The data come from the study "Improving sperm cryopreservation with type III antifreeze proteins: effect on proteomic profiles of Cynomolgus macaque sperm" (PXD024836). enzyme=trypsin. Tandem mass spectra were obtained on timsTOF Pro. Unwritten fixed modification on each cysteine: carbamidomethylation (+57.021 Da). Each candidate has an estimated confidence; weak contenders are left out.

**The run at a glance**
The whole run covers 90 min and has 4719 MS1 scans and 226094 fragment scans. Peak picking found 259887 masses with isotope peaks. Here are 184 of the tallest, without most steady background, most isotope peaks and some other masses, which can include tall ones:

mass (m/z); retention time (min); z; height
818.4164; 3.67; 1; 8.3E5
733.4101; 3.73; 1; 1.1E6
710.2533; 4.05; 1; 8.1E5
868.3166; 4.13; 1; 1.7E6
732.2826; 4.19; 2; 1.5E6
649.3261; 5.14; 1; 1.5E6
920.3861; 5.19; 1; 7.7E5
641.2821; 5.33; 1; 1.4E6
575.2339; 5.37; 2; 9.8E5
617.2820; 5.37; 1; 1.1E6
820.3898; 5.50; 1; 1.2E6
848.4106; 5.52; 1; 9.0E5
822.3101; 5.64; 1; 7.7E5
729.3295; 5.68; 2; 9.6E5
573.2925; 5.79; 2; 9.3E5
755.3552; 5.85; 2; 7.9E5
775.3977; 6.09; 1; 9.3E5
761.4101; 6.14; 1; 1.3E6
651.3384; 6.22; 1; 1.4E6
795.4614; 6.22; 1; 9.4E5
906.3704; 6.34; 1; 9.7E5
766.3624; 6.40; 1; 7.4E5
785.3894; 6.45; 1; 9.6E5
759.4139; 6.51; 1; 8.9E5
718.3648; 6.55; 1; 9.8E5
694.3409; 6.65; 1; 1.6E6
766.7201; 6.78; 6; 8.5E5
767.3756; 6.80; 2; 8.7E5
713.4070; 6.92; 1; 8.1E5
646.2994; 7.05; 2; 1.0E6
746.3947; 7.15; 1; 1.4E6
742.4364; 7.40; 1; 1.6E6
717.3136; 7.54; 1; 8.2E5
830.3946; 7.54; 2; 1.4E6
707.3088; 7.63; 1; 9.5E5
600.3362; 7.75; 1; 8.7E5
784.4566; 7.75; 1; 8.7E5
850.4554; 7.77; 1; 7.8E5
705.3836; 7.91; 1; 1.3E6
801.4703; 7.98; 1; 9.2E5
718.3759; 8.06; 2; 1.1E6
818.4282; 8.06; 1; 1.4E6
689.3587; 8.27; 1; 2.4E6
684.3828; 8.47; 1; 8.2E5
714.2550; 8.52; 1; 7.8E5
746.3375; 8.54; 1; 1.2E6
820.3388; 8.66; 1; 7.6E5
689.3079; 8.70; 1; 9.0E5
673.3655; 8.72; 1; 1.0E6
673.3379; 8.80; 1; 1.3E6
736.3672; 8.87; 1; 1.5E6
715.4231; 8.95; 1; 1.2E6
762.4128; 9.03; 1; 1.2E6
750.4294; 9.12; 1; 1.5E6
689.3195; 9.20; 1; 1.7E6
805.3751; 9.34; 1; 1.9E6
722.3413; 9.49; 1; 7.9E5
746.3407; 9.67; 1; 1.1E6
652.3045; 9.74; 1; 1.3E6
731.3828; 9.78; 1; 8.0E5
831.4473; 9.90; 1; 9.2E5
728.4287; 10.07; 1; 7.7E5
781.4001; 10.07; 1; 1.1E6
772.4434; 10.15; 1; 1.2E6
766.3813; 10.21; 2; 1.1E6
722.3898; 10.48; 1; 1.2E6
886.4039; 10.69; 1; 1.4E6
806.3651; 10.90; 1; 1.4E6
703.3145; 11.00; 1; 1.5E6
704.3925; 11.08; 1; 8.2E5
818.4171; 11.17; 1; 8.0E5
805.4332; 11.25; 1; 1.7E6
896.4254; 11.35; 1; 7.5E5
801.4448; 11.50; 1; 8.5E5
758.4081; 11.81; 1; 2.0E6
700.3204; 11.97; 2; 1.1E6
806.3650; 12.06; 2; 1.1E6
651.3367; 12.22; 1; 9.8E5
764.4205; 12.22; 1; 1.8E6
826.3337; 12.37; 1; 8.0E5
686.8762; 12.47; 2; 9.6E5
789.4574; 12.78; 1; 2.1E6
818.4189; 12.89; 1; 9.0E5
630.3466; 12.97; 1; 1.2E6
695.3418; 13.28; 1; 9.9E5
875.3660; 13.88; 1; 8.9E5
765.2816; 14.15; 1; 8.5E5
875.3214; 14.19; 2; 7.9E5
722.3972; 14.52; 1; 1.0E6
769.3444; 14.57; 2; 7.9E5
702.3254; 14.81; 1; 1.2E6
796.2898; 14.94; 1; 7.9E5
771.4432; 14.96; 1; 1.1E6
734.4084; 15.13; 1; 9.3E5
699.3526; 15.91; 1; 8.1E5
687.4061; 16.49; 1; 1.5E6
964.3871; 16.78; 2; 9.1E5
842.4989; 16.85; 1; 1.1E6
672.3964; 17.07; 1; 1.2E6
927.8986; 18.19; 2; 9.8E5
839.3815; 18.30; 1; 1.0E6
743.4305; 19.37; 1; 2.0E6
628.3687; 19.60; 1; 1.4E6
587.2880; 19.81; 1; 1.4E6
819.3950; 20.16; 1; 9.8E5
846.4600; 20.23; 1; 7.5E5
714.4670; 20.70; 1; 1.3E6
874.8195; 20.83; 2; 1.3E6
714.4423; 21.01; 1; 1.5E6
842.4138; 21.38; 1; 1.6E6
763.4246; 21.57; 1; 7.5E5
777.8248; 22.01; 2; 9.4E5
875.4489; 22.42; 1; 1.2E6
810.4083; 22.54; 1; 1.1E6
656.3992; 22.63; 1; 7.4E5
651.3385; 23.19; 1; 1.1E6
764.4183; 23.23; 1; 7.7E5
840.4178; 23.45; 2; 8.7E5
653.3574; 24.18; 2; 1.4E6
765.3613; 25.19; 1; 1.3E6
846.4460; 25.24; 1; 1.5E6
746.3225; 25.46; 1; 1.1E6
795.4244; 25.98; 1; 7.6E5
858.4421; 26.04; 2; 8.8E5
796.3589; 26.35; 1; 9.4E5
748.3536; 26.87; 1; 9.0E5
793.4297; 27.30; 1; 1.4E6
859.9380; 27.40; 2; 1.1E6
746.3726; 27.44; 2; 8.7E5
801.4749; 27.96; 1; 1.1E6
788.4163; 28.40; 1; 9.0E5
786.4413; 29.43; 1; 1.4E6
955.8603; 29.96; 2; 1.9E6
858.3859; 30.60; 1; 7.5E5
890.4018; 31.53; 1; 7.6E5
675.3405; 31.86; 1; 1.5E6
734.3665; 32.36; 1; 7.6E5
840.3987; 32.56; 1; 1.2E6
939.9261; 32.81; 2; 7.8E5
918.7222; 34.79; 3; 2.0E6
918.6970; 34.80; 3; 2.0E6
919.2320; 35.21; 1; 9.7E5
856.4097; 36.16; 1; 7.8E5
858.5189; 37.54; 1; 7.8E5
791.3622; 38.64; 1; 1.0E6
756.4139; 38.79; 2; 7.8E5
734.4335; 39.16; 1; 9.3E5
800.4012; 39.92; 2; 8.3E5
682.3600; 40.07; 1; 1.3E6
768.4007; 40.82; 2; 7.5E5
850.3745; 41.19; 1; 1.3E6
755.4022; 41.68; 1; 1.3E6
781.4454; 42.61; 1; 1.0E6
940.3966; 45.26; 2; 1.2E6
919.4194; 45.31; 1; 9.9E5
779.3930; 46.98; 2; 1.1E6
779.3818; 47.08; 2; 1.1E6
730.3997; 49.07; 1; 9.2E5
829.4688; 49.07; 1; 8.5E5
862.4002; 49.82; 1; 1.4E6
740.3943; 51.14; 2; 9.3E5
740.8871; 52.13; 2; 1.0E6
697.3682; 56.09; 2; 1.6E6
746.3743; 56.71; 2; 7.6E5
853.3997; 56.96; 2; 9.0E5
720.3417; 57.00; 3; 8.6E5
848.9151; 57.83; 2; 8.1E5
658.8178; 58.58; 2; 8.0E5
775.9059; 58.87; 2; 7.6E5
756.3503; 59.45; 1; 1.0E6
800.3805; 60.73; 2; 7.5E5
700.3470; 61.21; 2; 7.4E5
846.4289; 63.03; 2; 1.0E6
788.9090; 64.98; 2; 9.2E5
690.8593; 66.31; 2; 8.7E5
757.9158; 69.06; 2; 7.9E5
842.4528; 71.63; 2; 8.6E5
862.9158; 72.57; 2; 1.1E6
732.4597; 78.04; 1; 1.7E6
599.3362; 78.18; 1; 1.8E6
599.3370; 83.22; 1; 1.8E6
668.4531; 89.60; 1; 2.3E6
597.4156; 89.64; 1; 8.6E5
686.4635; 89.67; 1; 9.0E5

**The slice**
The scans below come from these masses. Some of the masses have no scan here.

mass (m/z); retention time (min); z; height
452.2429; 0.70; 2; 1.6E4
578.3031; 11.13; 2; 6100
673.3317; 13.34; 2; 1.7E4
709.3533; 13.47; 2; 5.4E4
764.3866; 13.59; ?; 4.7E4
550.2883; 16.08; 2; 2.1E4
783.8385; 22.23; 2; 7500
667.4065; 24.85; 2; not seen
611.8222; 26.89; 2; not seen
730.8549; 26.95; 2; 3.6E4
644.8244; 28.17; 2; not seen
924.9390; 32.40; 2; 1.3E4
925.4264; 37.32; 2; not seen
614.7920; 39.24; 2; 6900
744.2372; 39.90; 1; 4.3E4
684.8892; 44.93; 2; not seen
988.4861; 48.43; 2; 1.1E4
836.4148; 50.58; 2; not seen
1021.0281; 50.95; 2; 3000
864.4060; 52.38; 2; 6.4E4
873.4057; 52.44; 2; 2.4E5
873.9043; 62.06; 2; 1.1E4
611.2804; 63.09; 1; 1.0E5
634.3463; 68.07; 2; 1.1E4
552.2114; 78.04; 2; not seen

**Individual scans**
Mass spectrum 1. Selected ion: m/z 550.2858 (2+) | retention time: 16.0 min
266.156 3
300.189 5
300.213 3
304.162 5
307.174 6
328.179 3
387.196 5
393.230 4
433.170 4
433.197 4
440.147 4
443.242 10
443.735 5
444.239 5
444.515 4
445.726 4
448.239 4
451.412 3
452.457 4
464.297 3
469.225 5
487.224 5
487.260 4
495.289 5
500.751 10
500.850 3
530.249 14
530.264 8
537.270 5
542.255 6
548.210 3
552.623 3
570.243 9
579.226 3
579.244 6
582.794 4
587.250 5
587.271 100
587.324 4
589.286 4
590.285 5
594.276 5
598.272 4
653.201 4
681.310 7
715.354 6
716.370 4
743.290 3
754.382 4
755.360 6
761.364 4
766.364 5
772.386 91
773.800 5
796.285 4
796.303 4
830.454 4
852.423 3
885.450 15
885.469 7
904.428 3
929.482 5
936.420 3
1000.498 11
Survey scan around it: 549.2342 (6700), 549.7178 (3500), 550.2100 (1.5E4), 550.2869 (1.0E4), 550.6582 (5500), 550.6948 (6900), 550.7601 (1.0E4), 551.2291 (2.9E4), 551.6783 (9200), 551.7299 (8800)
Interpreted peaks: 304.162 y2, 433.197 y3, 530.249 y4, 587.271 y5, 715.354 y6, 772.386 y7, 885.469 y8, 443.242 y8^2+, 1000.498 y9, 500.751 y9^2+, 328.179 b3, 570.243 y5-NH3, 754.382 y7-H2O, 755.360 y7-NH3, 495.289 b5-H2O, 300.189 a3
Proposed sequence: VDIGKGPEER - almost certain

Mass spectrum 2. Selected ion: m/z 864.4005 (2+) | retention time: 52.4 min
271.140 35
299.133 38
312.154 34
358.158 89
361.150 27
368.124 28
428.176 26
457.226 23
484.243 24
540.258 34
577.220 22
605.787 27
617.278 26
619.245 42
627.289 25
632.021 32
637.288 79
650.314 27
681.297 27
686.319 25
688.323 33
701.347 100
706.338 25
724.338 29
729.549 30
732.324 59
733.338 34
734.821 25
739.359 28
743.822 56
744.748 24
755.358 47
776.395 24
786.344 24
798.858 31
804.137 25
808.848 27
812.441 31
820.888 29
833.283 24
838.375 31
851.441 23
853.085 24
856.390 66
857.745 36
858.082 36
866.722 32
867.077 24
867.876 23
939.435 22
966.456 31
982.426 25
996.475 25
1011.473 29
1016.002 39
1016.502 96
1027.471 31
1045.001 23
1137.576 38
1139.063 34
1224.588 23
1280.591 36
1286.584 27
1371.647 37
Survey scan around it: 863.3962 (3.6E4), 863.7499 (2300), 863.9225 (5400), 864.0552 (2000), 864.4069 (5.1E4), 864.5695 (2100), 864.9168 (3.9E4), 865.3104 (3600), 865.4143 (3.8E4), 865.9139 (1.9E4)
Interpreted peaks: 358.158 y3, 457.226 y4, 701.347 y6, 939.435 y8, 996.475 y9, 755.358 y15^2+, 820.888 y16^2+, 361.150 b4, 619.245 b7, 732.324 b8, 1027.471 b11, 798.858 b16^2+, 627.289 b13-H2O^2+
Proposed sequence: SMAASGNLGHTPFVD(-h2o)EL - about even; else SMAASGNLGHTPFVDE(-h2o)L - about even
The site of the modification is ambiguous.

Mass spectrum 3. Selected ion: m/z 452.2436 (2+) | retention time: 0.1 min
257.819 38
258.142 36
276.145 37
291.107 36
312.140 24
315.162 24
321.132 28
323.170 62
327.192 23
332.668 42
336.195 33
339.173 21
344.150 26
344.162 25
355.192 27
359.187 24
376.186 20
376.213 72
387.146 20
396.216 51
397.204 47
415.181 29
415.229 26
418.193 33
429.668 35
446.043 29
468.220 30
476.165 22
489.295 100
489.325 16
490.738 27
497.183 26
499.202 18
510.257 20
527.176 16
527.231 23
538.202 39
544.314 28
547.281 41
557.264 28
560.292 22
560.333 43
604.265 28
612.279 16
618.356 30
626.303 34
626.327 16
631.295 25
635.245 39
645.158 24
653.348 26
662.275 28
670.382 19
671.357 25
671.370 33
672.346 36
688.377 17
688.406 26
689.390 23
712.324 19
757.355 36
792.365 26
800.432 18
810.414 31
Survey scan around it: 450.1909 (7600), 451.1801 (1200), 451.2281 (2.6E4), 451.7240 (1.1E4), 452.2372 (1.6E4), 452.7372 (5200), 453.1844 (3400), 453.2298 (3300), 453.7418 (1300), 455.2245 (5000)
Interpreted peaks: 376.213 y3, 489.295 y4, 560.333 y5, 688.406 y6, 344.162 b3, 415.181 b4, 258.142 y2-NH3, 359.187 y3-NH3, 670.382 y6-H2O, 671.370 y6-NH3, 336.195 y6-NH3^2+, 510.257 b5-H2O
Proposed sequence: SQQALTQK - highly likely

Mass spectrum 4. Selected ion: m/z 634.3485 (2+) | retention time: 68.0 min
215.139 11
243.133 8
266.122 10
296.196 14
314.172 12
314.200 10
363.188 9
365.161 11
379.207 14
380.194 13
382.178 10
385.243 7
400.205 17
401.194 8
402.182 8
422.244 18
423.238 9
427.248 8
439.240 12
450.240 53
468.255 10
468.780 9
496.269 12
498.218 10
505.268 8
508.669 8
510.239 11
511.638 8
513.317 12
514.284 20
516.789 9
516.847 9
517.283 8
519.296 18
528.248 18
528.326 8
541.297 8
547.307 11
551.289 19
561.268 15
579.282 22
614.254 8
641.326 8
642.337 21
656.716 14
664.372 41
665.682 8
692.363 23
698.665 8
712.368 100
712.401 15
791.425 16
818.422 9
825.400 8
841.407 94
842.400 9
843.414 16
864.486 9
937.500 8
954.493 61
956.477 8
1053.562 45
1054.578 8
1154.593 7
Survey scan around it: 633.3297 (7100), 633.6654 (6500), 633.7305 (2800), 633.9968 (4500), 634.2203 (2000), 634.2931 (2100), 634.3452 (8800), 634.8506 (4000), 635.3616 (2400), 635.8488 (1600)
Interpreted peaks: 528.248 y4, 641.326 y5, 712.368 y6, 841.407 y7, 954.493 y8, 1053.562 y9, 1154.593 y10, 215.139 b2, 314.200 b3, 510.239 y4-H2O, 296.196 b3-H2O, 379.207 internal LQH, 427.248 internal LEAL, 450.240 internal ALQH
Proposed sequence: ITVLEALQHPF - almost certain

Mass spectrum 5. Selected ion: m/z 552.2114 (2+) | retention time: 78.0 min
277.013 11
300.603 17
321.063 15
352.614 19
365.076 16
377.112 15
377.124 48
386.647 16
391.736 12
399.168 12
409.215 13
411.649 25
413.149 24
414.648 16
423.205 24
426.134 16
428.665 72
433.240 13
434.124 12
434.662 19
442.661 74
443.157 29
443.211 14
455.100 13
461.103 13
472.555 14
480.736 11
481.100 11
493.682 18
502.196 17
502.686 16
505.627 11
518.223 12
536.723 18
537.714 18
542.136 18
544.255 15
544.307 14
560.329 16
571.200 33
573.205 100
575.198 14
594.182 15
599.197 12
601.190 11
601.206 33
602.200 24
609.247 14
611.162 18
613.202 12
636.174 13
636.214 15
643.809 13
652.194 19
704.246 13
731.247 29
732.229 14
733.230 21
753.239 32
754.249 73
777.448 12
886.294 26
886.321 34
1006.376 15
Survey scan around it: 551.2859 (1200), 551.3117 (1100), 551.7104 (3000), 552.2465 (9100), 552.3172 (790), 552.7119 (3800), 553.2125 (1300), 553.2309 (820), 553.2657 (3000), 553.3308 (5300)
Interpreted peaks: none
Proposed sequence: unknown

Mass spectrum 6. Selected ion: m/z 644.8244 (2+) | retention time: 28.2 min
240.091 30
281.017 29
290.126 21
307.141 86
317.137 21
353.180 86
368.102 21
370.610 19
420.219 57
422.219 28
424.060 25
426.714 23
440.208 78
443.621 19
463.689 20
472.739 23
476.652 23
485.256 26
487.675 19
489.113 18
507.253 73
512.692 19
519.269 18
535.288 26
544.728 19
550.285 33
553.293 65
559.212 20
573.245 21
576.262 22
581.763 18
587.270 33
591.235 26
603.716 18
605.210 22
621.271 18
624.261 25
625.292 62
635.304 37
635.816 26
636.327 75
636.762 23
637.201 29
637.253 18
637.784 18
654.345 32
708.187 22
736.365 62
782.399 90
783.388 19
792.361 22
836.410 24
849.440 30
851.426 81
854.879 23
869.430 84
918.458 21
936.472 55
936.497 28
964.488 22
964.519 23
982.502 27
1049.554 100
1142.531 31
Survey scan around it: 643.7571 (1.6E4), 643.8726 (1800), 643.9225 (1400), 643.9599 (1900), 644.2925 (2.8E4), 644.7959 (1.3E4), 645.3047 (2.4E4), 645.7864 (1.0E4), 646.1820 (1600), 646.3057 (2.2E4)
Interpreted peaks: 307.141 y2, 420.219 y3, 507.253 y4, 635.304 y5, 736.365 y6, 849.440 y7, 936.472 y8, 1049.554 y9, 240.091 b2, 353.180 b3, 440.208 b4, 553.293 b5, 654.345 b6, 782.399 b7, 869.430 b8, 982.502 b9, 1142.531 b10, 918.458 y8-H2O, 535.288 b5-H2O, 636.327 b6-H2O, 851.426 b8-H2O, 964.519 b9-H2O, 635.816 precursor-H2O^2+
Proposed sequence: QE(-h2o)LSITQSLCK - highly likely

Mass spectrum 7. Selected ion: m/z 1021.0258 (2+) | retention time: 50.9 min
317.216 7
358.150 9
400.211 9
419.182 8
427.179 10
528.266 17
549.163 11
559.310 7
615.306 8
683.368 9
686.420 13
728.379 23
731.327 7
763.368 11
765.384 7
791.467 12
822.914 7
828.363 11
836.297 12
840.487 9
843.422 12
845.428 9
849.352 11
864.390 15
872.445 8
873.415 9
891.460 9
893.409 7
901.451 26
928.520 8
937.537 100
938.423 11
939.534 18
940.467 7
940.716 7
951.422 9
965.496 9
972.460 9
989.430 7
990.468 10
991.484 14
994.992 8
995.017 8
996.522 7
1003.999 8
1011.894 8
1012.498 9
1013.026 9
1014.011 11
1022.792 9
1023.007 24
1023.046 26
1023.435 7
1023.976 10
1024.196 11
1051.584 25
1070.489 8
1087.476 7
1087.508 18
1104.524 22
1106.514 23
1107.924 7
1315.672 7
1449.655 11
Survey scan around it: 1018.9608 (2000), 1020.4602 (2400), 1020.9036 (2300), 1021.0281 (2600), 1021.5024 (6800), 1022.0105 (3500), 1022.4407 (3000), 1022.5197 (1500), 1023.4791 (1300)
Interpreted peaks: 317.216 y3, 686.420 y6, 840.487 y8, 937.537 y9, 1051.584 y10, 400.211 b4, 615.306 b6, 843.422 b8, 1104.524 b10, 891.460 y17-H2O^2+, 972.460 b9-H2O, 1087.508 b10-NH3
Proposed sequence: LQGTQSLDFNPGPQLQGLK - highly likely

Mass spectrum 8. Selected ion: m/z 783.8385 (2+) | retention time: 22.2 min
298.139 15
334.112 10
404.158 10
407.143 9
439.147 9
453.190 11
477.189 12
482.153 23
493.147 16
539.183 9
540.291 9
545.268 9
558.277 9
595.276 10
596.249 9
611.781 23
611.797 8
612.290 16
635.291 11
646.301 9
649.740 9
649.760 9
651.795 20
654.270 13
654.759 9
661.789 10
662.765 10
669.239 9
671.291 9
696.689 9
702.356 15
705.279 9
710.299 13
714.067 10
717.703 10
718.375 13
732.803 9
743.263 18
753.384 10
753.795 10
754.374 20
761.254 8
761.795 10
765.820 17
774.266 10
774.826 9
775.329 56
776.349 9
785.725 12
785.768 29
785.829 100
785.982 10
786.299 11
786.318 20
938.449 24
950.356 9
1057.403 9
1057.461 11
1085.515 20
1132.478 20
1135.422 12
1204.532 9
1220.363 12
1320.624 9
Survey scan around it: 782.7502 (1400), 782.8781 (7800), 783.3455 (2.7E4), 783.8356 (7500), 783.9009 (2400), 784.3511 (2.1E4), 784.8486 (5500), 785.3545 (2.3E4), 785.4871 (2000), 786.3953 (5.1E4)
Interpreted peaks: 938.449 y9, 1085.515 y10, 611.797 y11^2+, 482.153 b4, 743.263 b6, 774.826 precursor-H2O^2+, 775.329 precursor-NH3^2+
Proposed sequence: DNDHFNAMTSLSSK - highly likely

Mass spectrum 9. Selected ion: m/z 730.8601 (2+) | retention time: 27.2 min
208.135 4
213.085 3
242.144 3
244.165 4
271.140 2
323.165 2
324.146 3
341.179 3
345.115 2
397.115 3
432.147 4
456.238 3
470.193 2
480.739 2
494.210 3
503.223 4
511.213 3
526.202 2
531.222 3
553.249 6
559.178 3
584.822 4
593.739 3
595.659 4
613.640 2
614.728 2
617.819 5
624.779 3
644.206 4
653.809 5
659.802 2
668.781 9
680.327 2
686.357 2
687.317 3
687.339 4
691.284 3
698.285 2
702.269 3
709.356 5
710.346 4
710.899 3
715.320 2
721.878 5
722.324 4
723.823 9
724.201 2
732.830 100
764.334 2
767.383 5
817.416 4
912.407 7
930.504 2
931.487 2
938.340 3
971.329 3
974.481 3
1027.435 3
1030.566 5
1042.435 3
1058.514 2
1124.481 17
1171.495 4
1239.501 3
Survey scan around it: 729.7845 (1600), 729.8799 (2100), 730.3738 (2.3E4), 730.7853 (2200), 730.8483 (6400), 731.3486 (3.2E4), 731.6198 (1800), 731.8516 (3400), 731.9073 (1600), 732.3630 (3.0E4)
Interpreted peaks: 244.165 y2, 817.416 y7, 930.504 y8, 687.339 y12^2+, 345.115 b3, 432.147 b4, 531.222 b5, 503.223 a5
Proposed sequence: SPCSVLSPMSK(carb)PK - less likely; else SPCSVLSPMSKPK(carb) - less likely
The site of the modification is ambiguous.

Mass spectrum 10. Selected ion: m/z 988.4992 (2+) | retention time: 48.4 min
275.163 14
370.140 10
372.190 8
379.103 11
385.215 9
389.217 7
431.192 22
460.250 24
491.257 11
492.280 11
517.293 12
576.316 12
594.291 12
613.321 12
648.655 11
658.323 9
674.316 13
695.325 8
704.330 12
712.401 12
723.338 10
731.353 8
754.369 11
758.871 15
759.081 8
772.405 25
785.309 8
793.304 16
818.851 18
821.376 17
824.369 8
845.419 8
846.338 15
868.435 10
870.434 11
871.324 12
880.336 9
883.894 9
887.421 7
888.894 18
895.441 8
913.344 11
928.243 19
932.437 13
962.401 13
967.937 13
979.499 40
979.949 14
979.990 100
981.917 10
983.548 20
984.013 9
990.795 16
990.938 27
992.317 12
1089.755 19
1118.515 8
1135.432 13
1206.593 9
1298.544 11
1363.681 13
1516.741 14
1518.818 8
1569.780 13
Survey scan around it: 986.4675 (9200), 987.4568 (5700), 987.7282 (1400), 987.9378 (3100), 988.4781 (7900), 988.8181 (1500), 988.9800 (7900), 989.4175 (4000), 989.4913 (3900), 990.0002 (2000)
Interpreted peaks: 385.215 y3, 613.321 y5, 712.401 y6, 1516.741 y13, 758.871 y13^2+, 389.217 b3, 460.250 b4, 868.435 b8, 1363.681 b12, 594.291 y10-H2O^2+, 1569.780 y14-H2O, 372.190 b3-NH3, 754.369 b7-NH3, 979.499 precursor-H2O^2+, 979.990 precursor-NH3^2+
Proposed sequence: QIFAPDVPQMHVIDHTK - about even

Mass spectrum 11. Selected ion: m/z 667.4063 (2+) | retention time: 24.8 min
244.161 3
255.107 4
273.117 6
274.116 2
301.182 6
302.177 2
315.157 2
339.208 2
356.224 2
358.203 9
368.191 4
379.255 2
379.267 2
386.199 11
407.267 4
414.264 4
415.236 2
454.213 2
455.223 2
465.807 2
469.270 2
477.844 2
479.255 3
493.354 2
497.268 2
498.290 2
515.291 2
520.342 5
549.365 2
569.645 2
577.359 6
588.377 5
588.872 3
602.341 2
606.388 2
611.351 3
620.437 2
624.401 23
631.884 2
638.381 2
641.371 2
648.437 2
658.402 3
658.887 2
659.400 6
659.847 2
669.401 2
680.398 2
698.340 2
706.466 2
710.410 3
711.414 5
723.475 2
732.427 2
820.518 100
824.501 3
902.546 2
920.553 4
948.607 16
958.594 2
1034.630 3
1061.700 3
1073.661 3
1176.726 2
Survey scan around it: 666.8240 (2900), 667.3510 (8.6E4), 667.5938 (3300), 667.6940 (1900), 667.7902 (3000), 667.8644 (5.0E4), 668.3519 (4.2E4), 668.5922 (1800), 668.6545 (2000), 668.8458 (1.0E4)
Interpreted peaks: 244.161 y2, 301.182 y3, 414.264 y4, 624.401 y6, 723.475 y7, 820.518 y8, 948.607 y9, 1061.700 y10, 588.377 y11^2+, 631.884 y12^2+, 273.117 b3, 386.199 b4, 611.351 b6, 710.410 b7, 920.553 b9, 255.107 b3-H2O, 368.191 b4-H2O, 497.268 b5-NH3, 902.546 b9-H2O, 358.203 a4, 658.402 precursor-H2O^2+, 658.887 precursor-NH3^2+, 356.224 internal NLK, 520.342 internal PVPLI
Proposed sequence: ASNLKPVPLIGPK - almost certain

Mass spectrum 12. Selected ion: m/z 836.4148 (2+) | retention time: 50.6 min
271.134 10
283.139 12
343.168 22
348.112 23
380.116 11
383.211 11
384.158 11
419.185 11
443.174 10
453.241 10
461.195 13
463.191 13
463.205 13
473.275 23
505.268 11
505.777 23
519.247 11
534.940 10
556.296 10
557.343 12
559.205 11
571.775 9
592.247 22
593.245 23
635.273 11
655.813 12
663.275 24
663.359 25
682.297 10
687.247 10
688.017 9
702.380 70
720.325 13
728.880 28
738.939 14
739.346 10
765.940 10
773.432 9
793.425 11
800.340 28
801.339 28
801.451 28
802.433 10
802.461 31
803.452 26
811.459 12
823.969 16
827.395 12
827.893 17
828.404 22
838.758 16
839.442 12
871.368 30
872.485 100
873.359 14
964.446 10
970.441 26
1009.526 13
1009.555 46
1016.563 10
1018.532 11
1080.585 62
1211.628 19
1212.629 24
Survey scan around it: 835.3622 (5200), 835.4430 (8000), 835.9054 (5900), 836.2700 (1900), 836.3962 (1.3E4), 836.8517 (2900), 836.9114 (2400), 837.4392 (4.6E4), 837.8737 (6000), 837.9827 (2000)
Interpreted peaks: 473.275 y4, 702.380 y6, 801.451 y7, 872.485 y8, 1009.555 y9, 505.268 y9^2+, 1080.585 y10, 1211.628 y11, 461.195 b4, 592.247 b5, 663.275 b6, 800.340 b7, 871.368 b8, 970.441 b9, 343.168 y3-NH3, 827.395 precursor-H2O^2+, 827.893 precursor-NH3^2+, 801.339 b7 13C, 1212.629 y11 13C
Proposed sequence: SEMLMAHAVTQLANR - almost certain

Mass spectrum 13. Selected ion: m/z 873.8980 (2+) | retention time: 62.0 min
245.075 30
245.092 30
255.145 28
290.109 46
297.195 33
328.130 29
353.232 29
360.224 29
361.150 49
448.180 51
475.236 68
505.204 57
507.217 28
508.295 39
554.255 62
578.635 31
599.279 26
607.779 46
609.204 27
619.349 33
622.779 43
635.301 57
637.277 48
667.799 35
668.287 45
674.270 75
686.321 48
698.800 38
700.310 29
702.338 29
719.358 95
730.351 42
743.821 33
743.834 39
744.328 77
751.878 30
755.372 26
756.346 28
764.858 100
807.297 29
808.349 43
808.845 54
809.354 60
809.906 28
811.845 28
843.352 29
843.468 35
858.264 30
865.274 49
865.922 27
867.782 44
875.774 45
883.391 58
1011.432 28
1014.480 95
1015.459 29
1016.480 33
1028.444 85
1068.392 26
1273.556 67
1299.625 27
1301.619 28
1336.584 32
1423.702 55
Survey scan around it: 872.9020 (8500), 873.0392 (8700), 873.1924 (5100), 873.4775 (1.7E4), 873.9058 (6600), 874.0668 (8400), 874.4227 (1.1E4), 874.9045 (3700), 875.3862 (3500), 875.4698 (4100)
Interpreted peaks: 475.236 y4, 719.358 y6, 1014.480 y9, 1299.625 y12, 764.858 y15^2+, 290.109 b3, 361.150 b4, 448.180 b5, 505.204 b6, 1028.444 b11, 686.321 b14^2+, 743.834 b15^2+, 808.349 b16^2+, 756.346 y15-NH3^2+, 1011.432 b11-NH3, 554.255 b12-H2O^2+, 808.845 b16^2+ 13C, 809.354 b16^2+ 13C2
Proposed sequence: SMAASGN(deam)LGHTPFVDEL - highly likely

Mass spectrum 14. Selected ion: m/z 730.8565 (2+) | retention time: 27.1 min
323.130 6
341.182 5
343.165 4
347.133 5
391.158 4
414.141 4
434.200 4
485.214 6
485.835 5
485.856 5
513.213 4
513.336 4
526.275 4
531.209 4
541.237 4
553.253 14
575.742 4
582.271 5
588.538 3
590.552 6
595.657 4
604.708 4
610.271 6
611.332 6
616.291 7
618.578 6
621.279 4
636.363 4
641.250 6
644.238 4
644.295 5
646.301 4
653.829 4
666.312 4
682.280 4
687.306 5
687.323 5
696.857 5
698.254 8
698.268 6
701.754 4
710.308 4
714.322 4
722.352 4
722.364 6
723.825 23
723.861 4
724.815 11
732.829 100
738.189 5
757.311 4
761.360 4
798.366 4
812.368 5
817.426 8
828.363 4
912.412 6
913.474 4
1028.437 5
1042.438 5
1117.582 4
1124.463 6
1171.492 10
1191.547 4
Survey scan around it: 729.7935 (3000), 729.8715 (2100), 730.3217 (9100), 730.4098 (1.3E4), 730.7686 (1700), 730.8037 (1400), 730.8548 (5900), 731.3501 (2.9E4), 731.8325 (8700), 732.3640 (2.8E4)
Interpreted peaks: none
Proposed sequence: no reliable match

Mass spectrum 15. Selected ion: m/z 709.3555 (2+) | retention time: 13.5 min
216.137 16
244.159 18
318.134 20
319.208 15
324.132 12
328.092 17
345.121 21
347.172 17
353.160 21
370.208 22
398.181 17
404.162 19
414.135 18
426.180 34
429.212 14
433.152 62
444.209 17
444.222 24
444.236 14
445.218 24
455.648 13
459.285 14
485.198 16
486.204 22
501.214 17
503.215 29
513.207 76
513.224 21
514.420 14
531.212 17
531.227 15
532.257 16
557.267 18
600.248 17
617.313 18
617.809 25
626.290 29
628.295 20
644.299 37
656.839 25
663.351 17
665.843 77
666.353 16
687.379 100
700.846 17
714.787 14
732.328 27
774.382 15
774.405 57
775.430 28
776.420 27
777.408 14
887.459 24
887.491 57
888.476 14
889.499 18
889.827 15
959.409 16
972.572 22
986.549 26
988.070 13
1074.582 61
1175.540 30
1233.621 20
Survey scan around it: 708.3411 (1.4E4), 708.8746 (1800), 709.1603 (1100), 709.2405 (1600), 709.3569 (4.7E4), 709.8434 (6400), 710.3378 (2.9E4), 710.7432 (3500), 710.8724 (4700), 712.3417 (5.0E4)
Interpreted peaks: 244.159 y2, 459.285 y4, 687.379 y6, 774.405 y7, 887.491 y8, 986.549 y9, 1233.621 y11, 617.313 y11^2+, 665.843 y12^2+, 345.121 b3, 531.227 b5, 644.299 b6, 959.409 b9, 656.839 y12-H2O^2+, 414.135 b4-H2O, 513.207 b5-H2O, 626.290 b6-H2O, 700.846 precursor-NH3^2+, 347.172 internal MSK, 429.212 internal LSPM, 444.222 internal PMSK, 557.267 internal PCSVL
Proposed sequence: SPCSVLSPMSKPK - almost certain

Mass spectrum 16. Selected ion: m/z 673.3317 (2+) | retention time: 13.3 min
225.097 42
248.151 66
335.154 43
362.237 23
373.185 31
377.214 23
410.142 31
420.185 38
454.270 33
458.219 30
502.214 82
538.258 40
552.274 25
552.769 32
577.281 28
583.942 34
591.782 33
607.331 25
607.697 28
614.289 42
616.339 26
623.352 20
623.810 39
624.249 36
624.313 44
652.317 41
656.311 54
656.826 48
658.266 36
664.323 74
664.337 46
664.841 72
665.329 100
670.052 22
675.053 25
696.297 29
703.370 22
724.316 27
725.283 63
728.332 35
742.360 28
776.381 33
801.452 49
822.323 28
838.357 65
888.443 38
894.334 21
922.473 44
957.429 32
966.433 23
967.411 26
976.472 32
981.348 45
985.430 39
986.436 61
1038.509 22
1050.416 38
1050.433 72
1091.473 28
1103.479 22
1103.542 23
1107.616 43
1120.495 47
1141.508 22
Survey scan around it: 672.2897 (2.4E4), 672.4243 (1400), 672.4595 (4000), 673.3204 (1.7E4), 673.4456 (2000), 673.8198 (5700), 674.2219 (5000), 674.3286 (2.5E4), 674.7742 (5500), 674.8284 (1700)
Interpreted peaks: 888.443 y7, 1103.542 y9, 552.274 y9^2+, 458.219 b4, 724.316 b6, 838.357 b7, 985.430 b8, 967.411 b8-H2O, 591.782 b10-NH3^2+, 957.429 a8, 664.337 precursor-H2O^2+, 664.841 precursor-H2O^2+ 13C
Proposed sequence: ELQSHENFLTK - highly likely

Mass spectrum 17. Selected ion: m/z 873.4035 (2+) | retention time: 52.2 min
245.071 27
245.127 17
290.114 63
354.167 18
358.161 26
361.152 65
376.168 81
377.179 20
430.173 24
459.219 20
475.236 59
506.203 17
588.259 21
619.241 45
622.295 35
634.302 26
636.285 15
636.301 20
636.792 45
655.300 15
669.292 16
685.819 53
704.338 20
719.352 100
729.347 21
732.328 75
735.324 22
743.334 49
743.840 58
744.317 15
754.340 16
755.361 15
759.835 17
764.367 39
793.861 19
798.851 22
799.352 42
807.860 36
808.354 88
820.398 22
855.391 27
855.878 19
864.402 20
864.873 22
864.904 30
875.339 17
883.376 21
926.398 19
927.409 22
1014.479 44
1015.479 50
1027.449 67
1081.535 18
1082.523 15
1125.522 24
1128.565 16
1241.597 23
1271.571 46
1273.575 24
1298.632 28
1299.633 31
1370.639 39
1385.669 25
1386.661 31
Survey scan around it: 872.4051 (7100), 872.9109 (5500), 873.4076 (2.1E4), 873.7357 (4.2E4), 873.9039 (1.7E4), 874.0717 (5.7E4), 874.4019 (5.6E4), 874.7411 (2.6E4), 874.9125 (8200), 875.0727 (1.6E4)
Against scan 13, the neutral mass is about 0.99 Da lighter. The peaks in common include scan 13's b3, b4, y4, y6 and y9. Moved by the same mass, divided by the ion's charge: that scan's b11 to 1027.449, b14^2+ to 685.819, b15^2+ to 743.334, b16^2+ to 807.860, y12 to 1298.632.
Interpreted peaks: 376.168 y3, 475.236 y4, 622.295 y5, 719.352 y6, 820.398 y7, 1014.479 y9, 1241.597 y11, 1298.632 y12, 1385.669 y13, 764.367 y15^2+, 290.114 b3, 361.152 b4, 619.241 b7, 732.328 b8, 926.398 b10, 1027.449 b11, 1271.571 b13, 636.301 b13^2+, 1370.639 b14, 685.819 b14^2+, 743.334 b15^2+, 807.860 b16^2+, 358.161 y3-H2O, 755.361 y15-H2O^2+, 430.173 b5-H2O, 798.851 b16-H2O^2+, 799.352 b16-NH3^2+, 704.338 a8, 864.402 precursor-H2O^2+, 864.904 precursor-NH3^2+, 245.127 internal PF, 459.219 internal PFVD, 588.259 internal PFVDE, 743.840 b15^2+ 13C, 927.409 b10 13C, 1015.479 y9 13C, 1299.633 y12 13C, 1386.661 y13 13C
Proposed sequence: SMAASGNLGHTPFVDEL - almost certain

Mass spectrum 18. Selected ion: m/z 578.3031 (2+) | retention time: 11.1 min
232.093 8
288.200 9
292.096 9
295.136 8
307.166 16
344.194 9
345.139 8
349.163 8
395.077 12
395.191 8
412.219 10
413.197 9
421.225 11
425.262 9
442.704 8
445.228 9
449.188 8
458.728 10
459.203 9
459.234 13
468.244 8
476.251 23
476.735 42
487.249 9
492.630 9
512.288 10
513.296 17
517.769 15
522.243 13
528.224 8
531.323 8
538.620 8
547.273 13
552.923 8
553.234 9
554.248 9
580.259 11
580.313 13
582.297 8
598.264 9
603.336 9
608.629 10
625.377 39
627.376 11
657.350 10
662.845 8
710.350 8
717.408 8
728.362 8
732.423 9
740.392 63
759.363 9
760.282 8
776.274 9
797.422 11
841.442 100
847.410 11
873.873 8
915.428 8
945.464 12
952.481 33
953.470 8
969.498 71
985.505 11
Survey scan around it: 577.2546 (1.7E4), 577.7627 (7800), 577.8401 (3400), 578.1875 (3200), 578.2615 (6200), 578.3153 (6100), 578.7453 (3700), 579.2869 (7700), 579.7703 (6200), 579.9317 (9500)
Interpreted peaks: 288.200 y2, 425.262 y3, 512.288 y4, 625.377 y5, 740.392 y6, 841.442 y7, 421.225 y7^2+, 969.498 y8, 412.219 y7-H2O^2+, 952.481 y8-NH3, 476.251 y8-H2O^2+, 476.735 y8-NH3^2+, 345.139 internal QTD
Proposed sequence: SVQTDLSHLR - almost certain

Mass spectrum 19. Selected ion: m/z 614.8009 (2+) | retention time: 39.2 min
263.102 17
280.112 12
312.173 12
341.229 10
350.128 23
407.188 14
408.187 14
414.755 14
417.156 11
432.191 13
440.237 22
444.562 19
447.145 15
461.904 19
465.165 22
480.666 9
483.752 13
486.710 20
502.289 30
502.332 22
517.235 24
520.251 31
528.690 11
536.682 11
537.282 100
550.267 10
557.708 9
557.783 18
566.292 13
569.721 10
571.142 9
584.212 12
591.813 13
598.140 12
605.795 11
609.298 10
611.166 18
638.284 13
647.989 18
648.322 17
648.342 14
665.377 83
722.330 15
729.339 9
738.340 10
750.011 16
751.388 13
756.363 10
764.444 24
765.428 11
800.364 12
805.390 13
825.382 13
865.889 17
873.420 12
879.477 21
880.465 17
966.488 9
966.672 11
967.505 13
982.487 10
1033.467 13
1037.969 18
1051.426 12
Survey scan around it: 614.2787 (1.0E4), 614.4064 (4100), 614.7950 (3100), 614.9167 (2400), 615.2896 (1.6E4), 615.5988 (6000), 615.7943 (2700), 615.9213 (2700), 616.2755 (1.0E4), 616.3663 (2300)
Interpreted peaks: 312.173 y2, 440.237 y3, 537.282 y4, 665.377 y5, 764.444 y6, 879.477 y7, 966.488 y8, 483.752 y8^2+, 263.102 b2, 350.128 b3, 465.165 b4, 520.251 y4-NH3, 648.342 y5-NH3, 447.145 b4-H2O, 605.795 precursor-H2O^2+
Proposed sequence: DFSDVKPQHR - almost certain

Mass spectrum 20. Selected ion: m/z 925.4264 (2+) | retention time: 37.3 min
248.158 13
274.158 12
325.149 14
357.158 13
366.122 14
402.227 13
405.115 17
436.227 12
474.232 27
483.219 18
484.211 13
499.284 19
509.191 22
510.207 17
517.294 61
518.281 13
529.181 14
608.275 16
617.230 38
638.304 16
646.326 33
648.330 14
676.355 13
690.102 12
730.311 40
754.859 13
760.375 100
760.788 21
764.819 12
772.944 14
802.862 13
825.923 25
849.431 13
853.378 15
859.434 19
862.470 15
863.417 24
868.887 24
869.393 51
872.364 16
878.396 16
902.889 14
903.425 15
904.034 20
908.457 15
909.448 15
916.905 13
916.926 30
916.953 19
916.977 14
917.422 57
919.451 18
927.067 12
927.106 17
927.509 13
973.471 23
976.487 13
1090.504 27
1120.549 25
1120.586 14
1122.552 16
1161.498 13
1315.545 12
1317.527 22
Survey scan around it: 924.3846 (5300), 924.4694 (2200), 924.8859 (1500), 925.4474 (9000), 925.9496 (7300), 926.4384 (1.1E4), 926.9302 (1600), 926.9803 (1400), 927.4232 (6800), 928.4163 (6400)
Interpreted peaks: 248.158 y2, 517.294 y5, 646.326 y6, 760.375 y7, 859.434 y8, 1120.549 y10, 754.859 y13^2+, 868.887 y15^2+, 617.230 b5, 730.311 b6, 1090.504 b9, 402.227 y4-H2O, 499.284 y5-H2O, 802.862 y14-H2O^2+, 325.149 b3-NH3, 1315.545 b11-H2O, 916.926 precursor-NH3^2+, 917.422 precursor-NH3^2+ 13C
Proposed sequence: INNN(deam)CIFNVNEPATTK - less likely; else IN(deam)NNCIFNVNEPATTK - less likely; else INN(deam)NCIFNVNEPATTK - less likely
The site of the modification is ambiguous.

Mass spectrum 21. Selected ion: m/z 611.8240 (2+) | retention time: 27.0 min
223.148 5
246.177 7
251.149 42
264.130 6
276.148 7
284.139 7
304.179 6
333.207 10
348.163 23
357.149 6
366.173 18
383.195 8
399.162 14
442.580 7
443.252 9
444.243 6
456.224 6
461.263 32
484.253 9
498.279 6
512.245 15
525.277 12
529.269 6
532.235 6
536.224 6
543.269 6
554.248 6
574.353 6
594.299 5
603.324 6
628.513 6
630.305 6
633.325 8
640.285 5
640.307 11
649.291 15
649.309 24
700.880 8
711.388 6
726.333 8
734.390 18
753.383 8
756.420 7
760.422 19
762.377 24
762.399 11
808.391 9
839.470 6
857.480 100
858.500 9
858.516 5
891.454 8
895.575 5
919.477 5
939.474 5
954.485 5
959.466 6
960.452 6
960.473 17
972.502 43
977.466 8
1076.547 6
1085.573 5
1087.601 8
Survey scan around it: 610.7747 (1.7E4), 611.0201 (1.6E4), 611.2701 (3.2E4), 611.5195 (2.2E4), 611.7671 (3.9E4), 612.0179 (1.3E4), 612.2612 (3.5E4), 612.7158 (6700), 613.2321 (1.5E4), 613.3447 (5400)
Interpreted peaks: 246.177 y2, 333.207 y3, 461.263 y4, 574.353 y5, 760.422 y6, 857.480 y7, 972.502 y8, 1085.573 y9, 251.149 b2, 366.173 b3, 649.309 b5, 762.399 b6, 977.466 b8, 1076.547 b9, 443.252 y4-H2O, 444.243 y4-NH3, 839.470 y7-H2O, 954.485 y8-H2O, 348.163 b3-H2O, 959.466 b8-H2O, 960.452 b8-NH3, 223.148 a2, 734.390 a6, 603.324 precursor-NH3^2+, 399.162 internal DPW, 512.245 internal LDPW, 525.277 internal PWLQ
Proposed sequence: HLDPWLQSVK - almost certain

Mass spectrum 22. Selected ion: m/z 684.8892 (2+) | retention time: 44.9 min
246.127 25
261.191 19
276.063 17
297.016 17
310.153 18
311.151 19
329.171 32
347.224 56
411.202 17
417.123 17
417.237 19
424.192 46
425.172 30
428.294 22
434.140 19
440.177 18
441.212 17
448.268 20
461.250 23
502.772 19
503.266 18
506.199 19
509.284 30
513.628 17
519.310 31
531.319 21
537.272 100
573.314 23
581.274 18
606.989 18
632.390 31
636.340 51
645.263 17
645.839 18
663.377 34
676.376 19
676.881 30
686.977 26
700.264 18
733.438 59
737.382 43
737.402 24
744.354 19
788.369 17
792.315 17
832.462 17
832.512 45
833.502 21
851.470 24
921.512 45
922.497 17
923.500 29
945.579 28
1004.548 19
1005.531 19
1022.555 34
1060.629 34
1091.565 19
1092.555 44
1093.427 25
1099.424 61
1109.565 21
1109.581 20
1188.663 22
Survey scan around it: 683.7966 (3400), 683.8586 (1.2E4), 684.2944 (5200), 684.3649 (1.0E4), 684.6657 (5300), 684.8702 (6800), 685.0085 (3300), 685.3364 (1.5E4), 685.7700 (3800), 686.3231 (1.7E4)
Interpreted peaks: none
Proposed sequence: no peptide assigned

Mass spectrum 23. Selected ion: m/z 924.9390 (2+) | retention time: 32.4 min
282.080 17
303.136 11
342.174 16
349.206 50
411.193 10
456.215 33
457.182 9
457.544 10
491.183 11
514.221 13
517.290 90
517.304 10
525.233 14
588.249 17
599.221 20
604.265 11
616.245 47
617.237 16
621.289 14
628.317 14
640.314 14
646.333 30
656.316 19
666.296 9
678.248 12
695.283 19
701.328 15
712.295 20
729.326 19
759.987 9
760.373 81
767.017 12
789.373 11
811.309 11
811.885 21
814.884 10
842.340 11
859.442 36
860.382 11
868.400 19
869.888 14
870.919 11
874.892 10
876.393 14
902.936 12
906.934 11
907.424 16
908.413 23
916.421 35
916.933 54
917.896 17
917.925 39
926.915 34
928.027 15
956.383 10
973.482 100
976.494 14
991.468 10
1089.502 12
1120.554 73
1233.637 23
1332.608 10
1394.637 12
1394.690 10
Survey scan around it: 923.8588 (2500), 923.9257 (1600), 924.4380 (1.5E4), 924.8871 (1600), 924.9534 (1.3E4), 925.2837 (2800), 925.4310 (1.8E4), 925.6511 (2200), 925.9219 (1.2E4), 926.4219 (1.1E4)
Interpreted peaks: 349.206 y3, 517.290 y5, 646.333 y6, 760.373 y7, 859.442 y8, 973.482 y9, 1120.554 y10, 1233.637 y11, 868.400 y15^2+, 342.174 b3, 456.215 b4, 616.245 b5, 729.326 b6, 876.393 b7, 1089.502 b9, 628.317 y6-H2O, 599.221 b5-NH3, 712.295 b6-NH3, 588.249 a5, 701.328 a6, 916.421 precursor-NH3^2+
Proposed sequence: INNNCIFNVNEPATTK - almost certain

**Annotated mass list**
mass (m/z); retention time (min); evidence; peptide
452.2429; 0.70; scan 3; SQQALTQK
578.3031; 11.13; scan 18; SVQTDLSHLR
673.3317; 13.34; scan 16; ELQSHENFLTK
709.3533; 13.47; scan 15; SPCSVLSPMSKPK
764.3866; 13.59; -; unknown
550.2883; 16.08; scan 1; VDIGKGPEER
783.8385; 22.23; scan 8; DNDHFNAMTSLSSK
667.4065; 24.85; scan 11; ASNLKPVPLIGPK
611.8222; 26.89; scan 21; HLDPWLQSVK
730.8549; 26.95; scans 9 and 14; SPCSVLSPMSK(carb)PK (only a guess)
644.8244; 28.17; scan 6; QE(-h2o)LSITQSLCK
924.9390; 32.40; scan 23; INNNCIFNVNEPATTK
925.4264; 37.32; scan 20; INNN(deam)CIFNVNEPATTK (only a guess)
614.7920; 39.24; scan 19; DFSDVKPQHR
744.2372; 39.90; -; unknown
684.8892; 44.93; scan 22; unknown
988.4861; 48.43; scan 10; QIFAPDVPQMHVIDHTK (uncertain)
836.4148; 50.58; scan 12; SEMLMAHAVTQLANR
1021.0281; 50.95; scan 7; LQGTQSLDFNPGPQLQGLK
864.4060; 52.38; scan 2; SMAASGNLGHTPFVD(-h2o)EL (site uncertain)
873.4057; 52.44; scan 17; SMAASGNLGHTPFVDEL
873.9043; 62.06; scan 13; SMAASGN(deam)LGHTPFVDEL
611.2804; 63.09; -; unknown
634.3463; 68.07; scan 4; ITVLEALQHPF
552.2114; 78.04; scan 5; unknown